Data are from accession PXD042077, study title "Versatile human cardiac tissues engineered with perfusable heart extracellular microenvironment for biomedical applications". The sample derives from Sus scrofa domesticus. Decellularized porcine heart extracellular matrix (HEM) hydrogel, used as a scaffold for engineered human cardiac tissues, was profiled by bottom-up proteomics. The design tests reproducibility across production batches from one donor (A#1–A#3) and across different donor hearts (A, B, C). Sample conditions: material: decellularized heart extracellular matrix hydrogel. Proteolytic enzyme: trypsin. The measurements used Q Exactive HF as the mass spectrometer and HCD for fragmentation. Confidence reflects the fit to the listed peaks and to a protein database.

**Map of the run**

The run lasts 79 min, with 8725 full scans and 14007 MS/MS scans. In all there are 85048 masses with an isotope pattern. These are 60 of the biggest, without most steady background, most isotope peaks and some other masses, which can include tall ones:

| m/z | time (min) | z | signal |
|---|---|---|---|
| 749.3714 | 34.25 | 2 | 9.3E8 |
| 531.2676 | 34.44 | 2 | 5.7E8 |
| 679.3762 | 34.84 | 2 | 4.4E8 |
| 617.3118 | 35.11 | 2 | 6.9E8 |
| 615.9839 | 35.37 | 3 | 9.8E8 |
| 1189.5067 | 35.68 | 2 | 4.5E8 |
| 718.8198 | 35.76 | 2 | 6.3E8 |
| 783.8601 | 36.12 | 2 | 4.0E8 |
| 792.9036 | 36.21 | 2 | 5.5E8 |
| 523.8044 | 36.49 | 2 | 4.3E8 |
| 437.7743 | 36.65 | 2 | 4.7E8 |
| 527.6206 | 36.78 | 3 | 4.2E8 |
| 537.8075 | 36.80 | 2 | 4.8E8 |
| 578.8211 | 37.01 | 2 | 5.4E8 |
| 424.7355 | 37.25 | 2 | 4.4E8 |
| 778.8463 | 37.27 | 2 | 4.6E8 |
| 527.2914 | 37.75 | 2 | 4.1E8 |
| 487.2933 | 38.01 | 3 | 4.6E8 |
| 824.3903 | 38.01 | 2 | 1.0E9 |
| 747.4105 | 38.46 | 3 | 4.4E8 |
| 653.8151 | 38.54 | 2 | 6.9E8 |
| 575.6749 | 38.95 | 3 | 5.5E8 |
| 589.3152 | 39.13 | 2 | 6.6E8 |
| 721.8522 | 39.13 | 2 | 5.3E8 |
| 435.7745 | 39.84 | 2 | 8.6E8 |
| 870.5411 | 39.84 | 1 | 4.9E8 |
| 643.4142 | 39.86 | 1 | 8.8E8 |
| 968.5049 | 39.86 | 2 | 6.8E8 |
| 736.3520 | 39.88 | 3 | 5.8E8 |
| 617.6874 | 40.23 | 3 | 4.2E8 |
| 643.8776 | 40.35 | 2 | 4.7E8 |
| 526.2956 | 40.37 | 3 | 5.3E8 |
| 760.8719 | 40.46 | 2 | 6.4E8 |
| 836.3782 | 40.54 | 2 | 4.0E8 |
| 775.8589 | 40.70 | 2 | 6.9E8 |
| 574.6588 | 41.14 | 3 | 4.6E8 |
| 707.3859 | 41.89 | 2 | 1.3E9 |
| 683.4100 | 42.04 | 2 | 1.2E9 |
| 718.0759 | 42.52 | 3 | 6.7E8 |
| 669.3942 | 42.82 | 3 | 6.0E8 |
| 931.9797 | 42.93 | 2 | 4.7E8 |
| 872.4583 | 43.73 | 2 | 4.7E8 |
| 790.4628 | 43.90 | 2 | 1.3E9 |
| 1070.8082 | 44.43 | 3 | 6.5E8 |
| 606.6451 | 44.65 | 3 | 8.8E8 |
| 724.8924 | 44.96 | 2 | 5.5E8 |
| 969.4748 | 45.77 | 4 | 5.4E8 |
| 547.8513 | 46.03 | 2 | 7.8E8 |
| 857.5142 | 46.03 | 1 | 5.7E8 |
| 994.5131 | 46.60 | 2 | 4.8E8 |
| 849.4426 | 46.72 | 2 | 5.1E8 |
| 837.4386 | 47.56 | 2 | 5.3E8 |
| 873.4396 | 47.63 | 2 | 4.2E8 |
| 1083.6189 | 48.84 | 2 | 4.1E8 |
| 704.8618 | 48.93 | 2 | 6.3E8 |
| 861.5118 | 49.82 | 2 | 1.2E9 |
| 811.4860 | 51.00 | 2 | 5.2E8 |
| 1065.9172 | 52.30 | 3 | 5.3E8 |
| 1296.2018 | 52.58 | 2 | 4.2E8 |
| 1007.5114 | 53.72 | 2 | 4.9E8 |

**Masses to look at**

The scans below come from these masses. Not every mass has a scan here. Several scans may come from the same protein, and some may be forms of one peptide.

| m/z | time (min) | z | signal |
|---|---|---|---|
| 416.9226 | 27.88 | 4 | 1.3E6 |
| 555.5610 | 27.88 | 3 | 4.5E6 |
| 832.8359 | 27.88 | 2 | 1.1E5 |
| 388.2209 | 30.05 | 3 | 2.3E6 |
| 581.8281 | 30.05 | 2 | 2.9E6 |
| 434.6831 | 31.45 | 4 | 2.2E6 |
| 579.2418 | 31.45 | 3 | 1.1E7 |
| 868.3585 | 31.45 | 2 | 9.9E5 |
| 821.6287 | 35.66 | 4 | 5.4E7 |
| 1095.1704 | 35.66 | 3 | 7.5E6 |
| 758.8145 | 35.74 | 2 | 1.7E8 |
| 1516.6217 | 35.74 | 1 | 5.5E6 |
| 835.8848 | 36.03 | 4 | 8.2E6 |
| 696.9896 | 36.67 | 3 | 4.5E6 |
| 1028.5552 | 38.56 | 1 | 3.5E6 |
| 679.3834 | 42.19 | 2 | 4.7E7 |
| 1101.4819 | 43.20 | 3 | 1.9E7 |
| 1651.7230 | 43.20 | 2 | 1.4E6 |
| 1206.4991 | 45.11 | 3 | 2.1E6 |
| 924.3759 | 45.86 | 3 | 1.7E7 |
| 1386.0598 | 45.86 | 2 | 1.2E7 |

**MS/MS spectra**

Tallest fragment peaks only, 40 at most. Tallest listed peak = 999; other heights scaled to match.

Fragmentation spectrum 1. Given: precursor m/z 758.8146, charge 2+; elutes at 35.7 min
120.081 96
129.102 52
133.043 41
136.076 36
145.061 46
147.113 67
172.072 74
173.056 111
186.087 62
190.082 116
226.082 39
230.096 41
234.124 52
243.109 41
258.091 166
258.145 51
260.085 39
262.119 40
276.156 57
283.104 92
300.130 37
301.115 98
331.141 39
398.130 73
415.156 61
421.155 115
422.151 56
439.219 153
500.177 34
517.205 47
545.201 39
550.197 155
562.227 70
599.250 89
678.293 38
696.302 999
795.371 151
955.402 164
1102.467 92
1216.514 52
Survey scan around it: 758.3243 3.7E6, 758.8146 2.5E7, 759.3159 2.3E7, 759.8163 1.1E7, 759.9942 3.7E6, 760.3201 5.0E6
Peptide candidates:
1. DGQNFC(cam)VPC(cam)YEK	0.99
From: Four and a half LIM domains 2 (A0A8D0RCU1)
Fragment annotation:
147.11 y(1) +K
276.16 y(2) +E
439.22 y(3) +Y
599.25 y(4) +C(cam)
696.30 y(5) +P
795.37 y(6) +V
955.40 y(7) +C(cam)
1102.47 y(8) +F
1216.51 y(9) +N
173.06 b(2) +DG
301.12 b(3) +Q
415.16 b(4) +N
562.23 b(5) +F
129.10 y(1)-H2O
258.15 y(2)-H2O
678.29 y(5)-H2O
283.10 b(3)-H2O
398.13 b(4)-NH3
545.20 b(5)-NH3
145.06 a(2)
186.09 internal-GQ
230.10 internal-PC(cam)-CO
234.12 internal-NF-CO
243.11 internal-QN
258.09 internal-PC(cam)
262.12 internal-NF
300.13 internal-GQN
421.16 internal-PC(cam)Y
422.15 internal-NFC(cam)
550.20 internal-PC(cam)YE
120.08 imm(F)
133.04 imm(C(cam))
136.08 imm(Y)

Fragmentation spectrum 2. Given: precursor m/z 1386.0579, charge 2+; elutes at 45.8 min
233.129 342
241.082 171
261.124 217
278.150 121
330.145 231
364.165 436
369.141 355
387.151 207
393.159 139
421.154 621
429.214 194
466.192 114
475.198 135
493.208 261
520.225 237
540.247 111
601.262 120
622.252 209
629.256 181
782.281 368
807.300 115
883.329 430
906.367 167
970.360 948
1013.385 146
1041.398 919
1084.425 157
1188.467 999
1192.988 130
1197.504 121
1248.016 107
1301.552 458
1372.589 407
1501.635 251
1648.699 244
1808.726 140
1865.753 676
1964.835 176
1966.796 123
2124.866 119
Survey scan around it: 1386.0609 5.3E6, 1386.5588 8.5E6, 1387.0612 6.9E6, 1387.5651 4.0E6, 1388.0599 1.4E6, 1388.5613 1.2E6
Peptide candidates:
1. EEQPYC(cam)VGC(cam)FEALFASTC(cam)EEC(cam)GK	0.99
From: Four and a half LIM domains 2 (A0A8D0RCU1)
Fragment annotation:
364.17 y(3) +C(cam)GK
493.21 y(4) +E
622.25 y(5) +E
782.28 y(6) +C(cam)
883.33 y(7) +T
970.36 y(8) +S
1041.40 y(9) +A
1188.47 y(10) +F
1301.55 y(11) +L
1372.59 y(12) +A
1501.64 y(13) +E
1648.70 y(14) +F
1808.73 y(15) +C(cam)
1865.75 y(16) +G
1964.84 y(17) +V
2124.87 y(18) +C(cam)
1192.99 y(20)²⁺ +PY
387.15 b(3) +EEQ
807.30 b(6) +PYC(cam)
906.37 b(7) +V
475.20 y(4)-H2O
1248.02 y(21)-H2O²⁺
241.08 b(2)-H2O
369.14 b(3)-H2O
466.19 b(4)-H2O
629.26 b(5)-H2O
233.13 internal-PY-CO
261.12 internal-PY
421.15 internal-PYC(cam)
520.23 internal-PYC(cam)V

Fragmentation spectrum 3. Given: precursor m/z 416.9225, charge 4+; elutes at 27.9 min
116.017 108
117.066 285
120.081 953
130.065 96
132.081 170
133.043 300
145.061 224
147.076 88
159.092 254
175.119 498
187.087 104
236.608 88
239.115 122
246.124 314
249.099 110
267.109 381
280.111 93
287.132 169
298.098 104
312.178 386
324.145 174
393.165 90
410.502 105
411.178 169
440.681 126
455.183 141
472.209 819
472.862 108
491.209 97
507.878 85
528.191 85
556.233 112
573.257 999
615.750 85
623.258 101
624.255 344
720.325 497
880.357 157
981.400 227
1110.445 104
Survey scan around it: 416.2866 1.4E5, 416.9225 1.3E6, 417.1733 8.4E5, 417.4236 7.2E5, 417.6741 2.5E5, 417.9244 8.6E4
Peptide candidates:
1. GSSWHETC(cam)FTC(cam)HR	0.99
From: Four and a half LIM domains 2 (A0A8D0RCU1)
Fragment annotation:
175.12 y(1) +R
312.18 y(2) +H
472.21 y(3) +C(cam)
236.61 y(3)²⁺
573.26 y(4) +T
287.13 y(4)²⁺
720.33 y(5) +F
880.36 y(6) +C(cam)
440.68 y(6)²⁺
981.40 y(7) +T
491.21 y(7)²⁺
1110.45 y(8) +E
624.26 y(9)²⁺ +H
145.06 b(2) +GS
393.17 b(7)²⁺
455.18 y(3)-NH3
556.23 y(4)-NH3
117.07 a(2)
239.12 internal-HE-CO
249.10 internal-HE-H2O
267.11 internal-HE
298.10 internal-C(cam)H
324.15 internal-WH
411.18 internal-SWH
528.19 internal-HETC(cam)
120.08 imm(F)
133.04 imm(C(cam))
159.09 imm(W)

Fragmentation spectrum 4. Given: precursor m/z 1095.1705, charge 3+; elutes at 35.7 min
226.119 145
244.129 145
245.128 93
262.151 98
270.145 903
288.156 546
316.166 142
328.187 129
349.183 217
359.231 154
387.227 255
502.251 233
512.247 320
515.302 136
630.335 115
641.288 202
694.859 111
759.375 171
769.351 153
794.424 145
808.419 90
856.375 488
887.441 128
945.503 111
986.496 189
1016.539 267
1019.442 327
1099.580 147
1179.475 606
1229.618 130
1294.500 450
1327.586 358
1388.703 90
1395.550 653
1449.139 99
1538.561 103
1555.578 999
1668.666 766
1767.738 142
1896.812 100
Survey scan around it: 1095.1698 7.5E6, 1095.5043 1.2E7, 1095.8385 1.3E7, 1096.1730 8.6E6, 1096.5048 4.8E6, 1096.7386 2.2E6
Peptide candidates:
1. SSLVDKPFAAKEDQVLC(cam)TDC(cam)YSQEYSSR	0.99
From: Four and a half LIM domains 2 (A0A8D0RCU1)
Fragment annotation:
262.15 y(2) +SR
349.18 y(3) +S
512.25 y(4) +Y
641.29 y(5) +E
769.35 y(6) +Q
856.38 y(7) +S
1019.44 y(8) +Y
1179.48 y(9) +C(cam)
1294.50 y(10) +D
1395.55 y(11) +T
1555.58 y(12) +C(cam)
1668.67 y(13) +L
1767.74 y(14) +V
1327.59 y(22)²⁺
1449.14 y(24)²⁺ +DK
288.16 b(3) +SSL
387.23 b(4) +V
502.25 b(5) +D
945.50 b(9)
1016.54 b(10) +A
1388.70 b(13) +KED
694.86 b(13)²⁺
808.42 b(15)²⁺ +QV
245.13 y(2)-NH3
1538.56 y(12)-NH3
270.15 b(3)-H2O
986.50 b(18)-H2O²⁺
359.23 a(4)
244.13 internal-DK
316.17 internal-PFA
328.19 internal-LVD
515.30 internal-PFAAK

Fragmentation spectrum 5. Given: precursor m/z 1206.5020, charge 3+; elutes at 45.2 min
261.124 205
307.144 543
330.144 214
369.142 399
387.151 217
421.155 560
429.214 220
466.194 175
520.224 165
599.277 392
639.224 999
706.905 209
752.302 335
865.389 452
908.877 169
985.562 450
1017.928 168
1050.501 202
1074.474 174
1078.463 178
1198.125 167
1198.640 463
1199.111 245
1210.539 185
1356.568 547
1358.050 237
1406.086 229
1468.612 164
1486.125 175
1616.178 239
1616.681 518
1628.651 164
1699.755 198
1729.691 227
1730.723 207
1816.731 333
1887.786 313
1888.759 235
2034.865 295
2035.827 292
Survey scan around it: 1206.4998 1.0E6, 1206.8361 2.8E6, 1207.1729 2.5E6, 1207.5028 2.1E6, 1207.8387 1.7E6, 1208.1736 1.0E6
Relative to scan 2, the neutral mass is about 846.38 Da heavier. Shared peaks include that scan's b(3). Moved by the same mass: scan 2's y(3) to 1210.54 (y(10) here), y(5) to 1468.61 (y(12) here), y(6) to 1628.65 (y(13) here), y(7) to 1729.69 (y(14) here), y(8) to 1816.73 (y(15) here).
Peptide candidates:
1. EEQPYC(cam)VGC(cam)FEALFASTC(cam)EEC(cam)GKLIGC(cam)DC(cam)K	0.99
From: Four and a half LIM domains 2 (A0A8D0RCU1)
Fragment annotation:
307.14 y(2) +C(cam)K
639.22 y(5) +GC(cam)D
752.30 y(6) +I
865.39 y(7) +L
1050.50 y(9) +GK
1210.54 y(10) +C(cam)
1468.61 y(12) +EE
1628.65 y(13) +C(cam)
1729.69 y(14) +T
1816.73 y(15) +S
908.88 y(15)²⁺
1887.79 y(16) +A
2034.87 y(17) +F
1017.93 y(17)²⁺
1074.47 y(18)²⁺ +L
1356.57 y(23)²⁺
1406.09 y(24)²⁺ +V
1486.13 y(25)²⁺ +C(cam)
1616.18 y(27)²⁺ +PY
387.15 b(3) +EEQ
1730.72 b(14)
1888.76 b(16) +AS
369.14 b(3)-H2O
466.19 b(4)-H2O
261.12 internal-PY
421.16 internal-PYC(cam)
520.22 internal-PYC(cam)V
1616.68 y(27)²⁺ isotope

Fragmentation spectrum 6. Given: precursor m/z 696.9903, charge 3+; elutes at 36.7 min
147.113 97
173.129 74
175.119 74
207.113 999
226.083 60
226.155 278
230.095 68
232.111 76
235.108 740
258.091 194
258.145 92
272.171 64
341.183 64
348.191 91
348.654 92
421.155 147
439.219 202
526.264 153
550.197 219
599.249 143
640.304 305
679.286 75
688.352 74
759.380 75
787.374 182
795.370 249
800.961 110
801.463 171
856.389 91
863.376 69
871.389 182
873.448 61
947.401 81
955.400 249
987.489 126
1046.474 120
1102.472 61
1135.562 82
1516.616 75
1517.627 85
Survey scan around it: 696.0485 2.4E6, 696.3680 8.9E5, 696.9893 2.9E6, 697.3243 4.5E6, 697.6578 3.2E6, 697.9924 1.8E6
Compared with scan 1, the neutral mass is about 572.33 Da heavier. Recurring here: that scan's y(1), y(3), y(4), y(6), y(7) and y(8). Shifted by that mass: that scan's b(3) to 873.45 (b(8) here), b(4) to 987.49 (b(9) here).
Peptide candidates:
1. SFIPKDGQNFC(cam)VPC(cam)YEK	0.99
From: Four and a half LIM domains 2 (A0A8D0RCU1)
Fragment annotation:
147.11 y(1) +K
439.22 y(3) +YE
599.25 y(4) +C(cam)
348.65 y(5)²⁺ +P
795.37 y(6) +V
955.40 y(7) +C(cam)
1102.47 y(8) +F
1516.62 y(12)
871.39 y(14)²⁺ +PK
235.11 b(2) +SF
348.19 b(3) +I
873.45 b(8)
987.49 b(9) +N
258.15 y(2)-H2O
207.11 a(2)
226.16 internal-PK
230.10 internal-PC(cam)-CO
258.09 internal-PC(cam)
341.18 internal-PKD
421.16 internal-PC(cam)Y
526.26 internal-PKDGQ
550.20 internal-PC(cam)YE
640.30 internal-PKDGQN
1517.63 y(12) isotope

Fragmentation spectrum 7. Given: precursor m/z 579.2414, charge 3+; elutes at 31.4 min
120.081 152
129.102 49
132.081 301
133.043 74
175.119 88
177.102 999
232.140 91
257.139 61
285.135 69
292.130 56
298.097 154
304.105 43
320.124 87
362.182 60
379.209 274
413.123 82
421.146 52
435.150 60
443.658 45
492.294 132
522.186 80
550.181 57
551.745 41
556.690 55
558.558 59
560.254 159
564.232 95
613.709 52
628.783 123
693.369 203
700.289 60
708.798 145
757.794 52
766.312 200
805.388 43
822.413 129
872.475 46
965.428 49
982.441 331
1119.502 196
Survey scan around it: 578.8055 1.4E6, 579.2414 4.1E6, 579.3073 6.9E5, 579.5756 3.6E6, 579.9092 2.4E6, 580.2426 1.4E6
Peptide candidates:
1. (cam)-FDC(cam)HHC(cam)ENSLFGR	0.85
From: Four and a half LIM domains 2 (A0A8D0RCU1)
Fragment annotation:
175.12 y(1) +R
232.14 y(2) +G
379.21 y(3) +F
492.29 y(4) +L
693.37 y(6) +NS
822.41 y(7) +E
982.44 y(8) +C(cam)
1119.50 y(9) +H
560.25 y(9)²⁺
628.78 y(10)²⁺ +H
708.80 y(11)²⁺ +C(cam)
766.31 y(12)²⁺ +D
320.12 b(2) +(cam)-FD
362.18 y(3)-NH3
805.39 y(7)-NH3
551.75 y(9)-NH3²⁺
700.29 y(11)-NH3²⁺
757.79 y(12)-NH3²⁺
613.71 b(9)-H2O²⁺
177.10 a(1)
292.13 a(2)
298.10 internal-C(cam)H
413.12 internal-DC(cam)H
550.18 internal-DC(cam)HH
120.08 imm(F)
133.04 imm(C(cam))

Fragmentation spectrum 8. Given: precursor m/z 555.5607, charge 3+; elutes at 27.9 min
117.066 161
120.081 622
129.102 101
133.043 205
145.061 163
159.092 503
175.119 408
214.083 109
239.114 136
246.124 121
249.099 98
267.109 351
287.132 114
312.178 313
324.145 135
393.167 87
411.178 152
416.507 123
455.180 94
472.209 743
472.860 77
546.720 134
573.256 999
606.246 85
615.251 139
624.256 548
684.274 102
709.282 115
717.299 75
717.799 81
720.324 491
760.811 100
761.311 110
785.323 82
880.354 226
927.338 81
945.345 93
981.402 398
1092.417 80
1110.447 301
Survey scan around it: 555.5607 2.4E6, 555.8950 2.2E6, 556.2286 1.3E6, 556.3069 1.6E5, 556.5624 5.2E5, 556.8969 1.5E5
Same neutral mass as scan 3, in a different charge state and at about the same time. The peaks in common include that scan's y(3), y(4), y(4)²⁺, y(5), y(6), y(7), y(8) and y(9)²⁺.
Peptide candidates:
1. GSSWHETC(cam)FTC(cam)HR	0.99
From: Four and a half LIM domains 2 (A0A8D0RCU1)
Fragment annotation:
175.12 y(1) +R
312.18 y(2) +H
472.21 y(3) +C(cam)
573.26 y(4) +T
287.13 y(4)²⁺
720.32 y(5) +F
880.35 y(6) +C(cam)
981.40 y(7) +T
1110.45 y(8) +E
624.26 y(9)²⁺ +H
717.30 y(10)²⁺ +W
760.81 y(11)²⁺ +S
145.06 b(2) +GS
684.27 b(6)
785.32 b(7) +T
393.17 b(7)²⁺
945.35 b(8) +C(cam)
1092.42 b(9) +F
455.18 y(3)-NH3
615.25 y(9)-H2O²⁺
214.08 b(3)-H2O
927.34 b(8)-H2O
117.07 a(2)
239.11 internal-HE-CO
249.10 internal-HE-H2O
267.11 internal-HE
324.15 internal-WH
411.18 internal-SWH
120.08 imm(F)
133.04 imm(C(cam))
159.09 imm(W)
717.80 y(10)²⁺ isotope
761.31 y(11)²⁺ isotope

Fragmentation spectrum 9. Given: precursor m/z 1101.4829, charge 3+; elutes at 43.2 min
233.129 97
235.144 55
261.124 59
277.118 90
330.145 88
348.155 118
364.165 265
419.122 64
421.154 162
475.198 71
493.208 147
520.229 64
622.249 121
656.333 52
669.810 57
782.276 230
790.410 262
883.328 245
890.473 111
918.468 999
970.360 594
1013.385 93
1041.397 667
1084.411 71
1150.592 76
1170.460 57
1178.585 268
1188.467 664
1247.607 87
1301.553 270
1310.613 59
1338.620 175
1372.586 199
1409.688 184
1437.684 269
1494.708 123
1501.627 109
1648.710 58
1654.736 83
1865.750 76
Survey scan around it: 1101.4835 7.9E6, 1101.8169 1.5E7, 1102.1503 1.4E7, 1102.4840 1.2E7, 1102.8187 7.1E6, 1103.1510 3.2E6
Compared with scan 2, the neutral mass is about 531.33 Da heavier. Recurring here: that scan's y(8), y(9), y(10), y(11), y(12), y(13), y(14) and y(16). Shifted by that mass: scan 2's b(3) to 918.47 (b(7) here), b(6) to 1338.62 (b(10) here), b(7) to 1437.68 (b(11) here).
Peptide candidates:
1. YVLREEQPYC(cam)VGC(cam)FEALFASTC(cam)EEC(cam)GK	0.99
From: Four and a half LIM domains 2 (A0A8D0RCU1)
Fragment annotation:
364.17 y(3) +C(cam)GK
493.21 y(4) +E
622.25 y(5) +E
782.28 y(6) +C(cam)
883.33 y(7) +T
970.36 y(8) +S
1041.40 y(9) +A
1188.47 y(10) +F
1301.55 y(11) +L
1372.59 y(12) +A
1501.63 y(13) +E
1648.71 y(14) +F
1865.75 y(16) +GC(cam)
790.41 b(6)
918.47 b(7) +Q
1178.59 b(9) +PY
1338.62 b(10) +C(cam)
669.81 b(10)²⁺
1437.68 b(11) +V
1494.71 b(12) +G
1654.74 b(13) +C(cam)
475.20 y(4)-H2O
1170.46 y(10)-H2O
235.14 a(2)
890.47 a(7)
1150.59 a(9)
1310.61 a(10)
1409.69 a(11)
233.13 internal-PY-CO
261.12 internal-PY
277.12 internal-FE
330.15 internal-FEA-H2O
348.16 internal-FEA
419.12 internal-C(cam)EE
421.15 internal-PYC(cam)

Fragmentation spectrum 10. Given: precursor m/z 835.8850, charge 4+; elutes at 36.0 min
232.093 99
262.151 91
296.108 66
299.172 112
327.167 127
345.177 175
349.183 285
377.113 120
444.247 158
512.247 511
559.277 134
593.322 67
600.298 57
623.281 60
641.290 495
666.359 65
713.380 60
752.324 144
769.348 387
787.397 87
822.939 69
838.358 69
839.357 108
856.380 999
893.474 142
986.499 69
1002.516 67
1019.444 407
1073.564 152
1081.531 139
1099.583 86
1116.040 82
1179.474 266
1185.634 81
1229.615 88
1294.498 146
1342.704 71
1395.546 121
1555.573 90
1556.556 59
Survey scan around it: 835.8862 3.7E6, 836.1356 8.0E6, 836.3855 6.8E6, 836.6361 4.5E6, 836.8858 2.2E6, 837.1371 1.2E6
Compared with scan 4, this peptide measures about 57.02 Da heavier. Shared peaks include that scan's y(5), y(6), y(7), y(8), y(9), y(10), y(11) and y(12). Shifted by that mass: that scan's b(3) to 345.18, b(4) to 444.25, b(5) to 559.28, b(10) to 1073.56.
Peptide candidates:
1. (cam)-SSLVDKPFAAKEDQVLC(cam)TDC(cam)YSQEYSSR	0.70
From: Four and a half LIM domains 2 (A0A8D0RCU1), if the peptide is right
Fragment annotation:
262.15 y(2) +SR
349.18 y(3) +S
512.25 y(4) +Y
641.29 y(5) +E
769.35 y(6) +Q
856.38 y(7) +S
1019.44 y(8) +Y
1179.47 y(9) +C(cam)
1294.50 y(10) +D
1395.55 y(11) +T
1555.57 y(12) +C(cam)
232.09 b(2) +(cam)-SS
345.18 b(3) +L
444.25 b(4) +V
559.28 b(5) +D
1073.56 b(10)
787.40 b(14)²⁺
893.47 b(16)²⁺ +VL
1081.53 b(19)²⁺ +C(cam)TD
623.28 y(5)-H2O
752.32 y(6)-NH3
839.36 y(7)-NH3
327.17 b(3)-H2O
377.11 internal-C(cam)TD

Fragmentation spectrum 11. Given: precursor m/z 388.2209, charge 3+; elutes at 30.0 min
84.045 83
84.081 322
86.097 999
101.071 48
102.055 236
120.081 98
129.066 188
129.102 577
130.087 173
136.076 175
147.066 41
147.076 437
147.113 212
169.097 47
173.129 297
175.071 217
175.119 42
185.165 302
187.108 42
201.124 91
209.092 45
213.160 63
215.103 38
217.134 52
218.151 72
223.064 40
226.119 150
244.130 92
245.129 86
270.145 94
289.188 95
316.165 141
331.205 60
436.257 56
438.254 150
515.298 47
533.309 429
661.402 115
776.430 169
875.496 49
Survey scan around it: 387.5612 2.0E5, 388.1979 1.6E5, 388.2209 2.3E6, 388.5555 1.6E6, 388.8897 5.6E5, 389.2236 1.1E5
Peptide candidates:
1. SSLVDKPFAAK	0.99
From: Four and a half LIM domains 2 (A0A8D0RCU1)
Fragment annotation:
147.11 y(1) +K
218.15 y(2) +A
289.19 y(3) +A
436.26 y(4) +F
533.31 y(5) +P
661.40 y(6) +K
331.21 y(6)²⁺
776.43 y(7) +D
875.50 y(8) +V
438.25 y(8)²⁺
175.07 b(2) +SS
129.10 y(1)-H2O
130.09 y(1)-NH3
201.12 y(2)-NH3
270.15 b(3)-H2O
147.08 a(2)
185.17 internal-LV-CO
187.11 internal-VD-CO
213.16 internal-LV
215.10 internal-VD
217.13 internal-PF-CO
244.13 internal-DK
245.13 internal-PF
316.17 internal-PFA
84.08 imm(K-NH3)
86.10 imm(L/I)
120.08 imm(F)

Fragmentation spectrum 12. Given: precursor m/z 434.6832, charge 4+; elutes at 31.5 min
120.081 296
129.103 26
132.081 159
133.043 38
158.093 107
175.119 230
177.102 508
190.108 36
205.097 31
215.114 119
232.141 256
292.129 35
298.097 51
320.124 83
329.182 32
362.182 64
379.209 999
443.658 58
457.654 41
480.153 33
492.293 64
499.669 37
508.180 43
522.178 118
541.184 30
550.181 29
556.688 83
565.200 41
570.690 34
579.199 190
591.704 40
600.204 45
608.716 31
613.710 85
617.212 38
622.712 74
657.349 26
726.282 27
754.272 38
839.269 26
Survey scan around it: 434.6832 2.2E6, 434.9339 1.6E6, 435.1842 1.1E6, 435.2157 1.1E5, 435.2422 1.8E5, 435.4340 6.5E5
The same neutral mass as scan 7, at another charge and at about the same time. Recurring here: scan 7's b(2), y(1), y(2), y(3) and y(4).
Peptide candidates:
1. (cam)-FDC(cam)HHC(cam)ENSLFGR	0.90
From: Four and a half LIM domains 2 (A0A8D0RCU1)
Fragment annotation:
175.12 y(1) +R
232.14 y(2) +G
379.21 y(3) +F
190.11 y(3)²⁺
492.29 y(4) +L
205.10 b(1) +(cam)-F
320.12 b(2) +D
480.15 b(3) +C(cam)
617.21 b(4) +H
754.27 b(5) +H
457.65 b(6)²⁺ +C(cam)
522.18 b(7)²⁺ +E
579.20 b(8)²⁺ +N
622.71 b(9)²⁺ +S
158.09 y(1)-NH3
215.11 y(2)-NH3
362.18 y(3)-NH3
570.69 b(8)-NH3²⁺
613.71 b(9)-H2O²⁺
177.10 a(1)
292.13 a(2)
726.28 a(5)
298.10 internal-C(cam)H
541.18 internal-HC(cam)EN
550.18 internal-DC(cam)HH
120.08 imm(F)
133.04 imm(C(cam))

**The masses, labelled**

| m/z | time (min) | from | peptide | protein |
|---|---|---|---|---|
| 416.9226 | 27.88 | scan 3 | GSSWHETC(cam)FTC(cam)HR | Four and a half LIM domains 2 (A0A8D0RCU1) |
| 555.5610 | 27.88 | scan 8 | GSSWHETC(cam)FTC(cam)HR | Four and a half LIM domains 2 (A0A8D0RCU1) |
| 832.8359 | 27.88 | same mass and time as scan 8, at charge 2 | GSSWHETC(cam)FTC(cam)HR | Four and a half LIM domains 2 (A0A8D0RCU1) |
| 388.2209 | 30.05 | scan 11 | SSLVDKPFAAK | Four and a half LIM domains 2 (A0A8D0RCU1) |
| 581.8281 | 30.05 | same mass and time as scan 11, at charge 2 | SSLVDKPFAAK | Four and a half LIM domains 2 (A0A8D0RCU1) |
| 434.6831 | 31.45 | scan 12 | (cam)-FDC(cam)HHC(cam)ENSLFGR | Four and a half LIM domains 2 (A0A8D0RCU1) |
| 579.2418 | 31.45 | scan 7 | (cam)-FDC(cam)HHC(cam)ENSLFGR | Four and a half LIM domains 2 (A0A8D0RCU1) |
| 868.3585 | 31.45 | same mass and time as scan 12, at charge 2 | (cam)-FDC(cam)HHC(cam)ENSLFGR | Four and a half LIM domains 2 (A0A8D0RCU1) |
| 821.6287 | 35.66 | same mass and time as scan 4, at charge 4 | SSLVDKPFAAKEDQVLC(cam)TDC(cam)YSQEYSSR | Four and a half LIM domains 2 (A0A8D0RCU1) |
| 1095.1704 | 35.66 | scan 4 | SSLVDKPFAAKEDQVLC(cam)TDC(cam)YSQEYSSR | Four and a half LIM domains 2 (A0A8D0RCU1) |
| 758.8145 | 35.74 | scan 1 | DGQNFC(cam)VPC(cam)YEK | Four and a half LIM domains 2 (A0A8D0RCU1) |
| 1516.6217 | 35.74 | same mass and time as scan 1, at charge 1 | DGQNFC(cam)VPC(cam)YEK | Four and a half LIM domains 2 (A0A8D0RCU1) |
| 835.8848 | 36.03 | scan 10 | (cam)-SSLVDKPFAAKEDQVLC(cam)TDC(cam)YSQEYSSR (uncertain) | Four and a half LIM domains 2 (A0A8D0RCU1), if the peptide is right |
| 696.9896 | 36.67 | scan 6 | SFIPKDGQNFC(cam)VPC(cam)YEK | Four and a half LIM domains 2 (A0A8D0RCU1) |
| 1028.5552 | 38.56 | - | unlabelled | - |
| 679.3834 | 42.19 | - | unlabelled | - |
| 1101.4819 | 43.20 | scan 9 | YVLREEQPYC(cam)VGC(cam)FEALFASTC(cam)EEC(cam)GK | Four and a half LIM domains 2 (A0A8D0RCU1) |
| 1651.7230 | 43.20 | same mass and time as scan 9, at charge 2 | YVLREEQPYC(cam)VGC(cam)FEALFASTC(cam)EEC(cam)GK | Four and a half LIM domains 2 (A0A8D0RCU1) |
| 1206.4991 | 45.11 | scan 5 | EEQPYC(cam)VGC(cam)FEALFASTC(cam)EEC(cam)GKLIGC(cam)DC(cam)K | Four and a half LIM domains 2 (A0A8D0RCU1) |
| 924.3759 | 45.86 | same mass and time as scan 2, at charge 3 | EEQPYC(cam)VGC(cam)FEALFASTC(cam)EEC(cam)GK | Four and a half LIM domains 2 (A0A8D0RCU1) |
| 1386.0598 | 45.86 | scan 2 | EEQPYC(cam)VGC(cam)FEALFASTC(cam)EEC(cam)GK | Four and a half LIM domains 2 (A0A8D0RCU1) |

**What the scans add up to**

- Scans 1, 2, 3, 4, 5, 6, 7, 8, 9, 11 and 12: 9 peptides of Four and a half LIM domains 2 (A0A8D0RCU1). These scans cover residues 59-71, 73-106, 127-154, 173-185 and 194-210 of its 333 residues. Scan 10 may belong here too.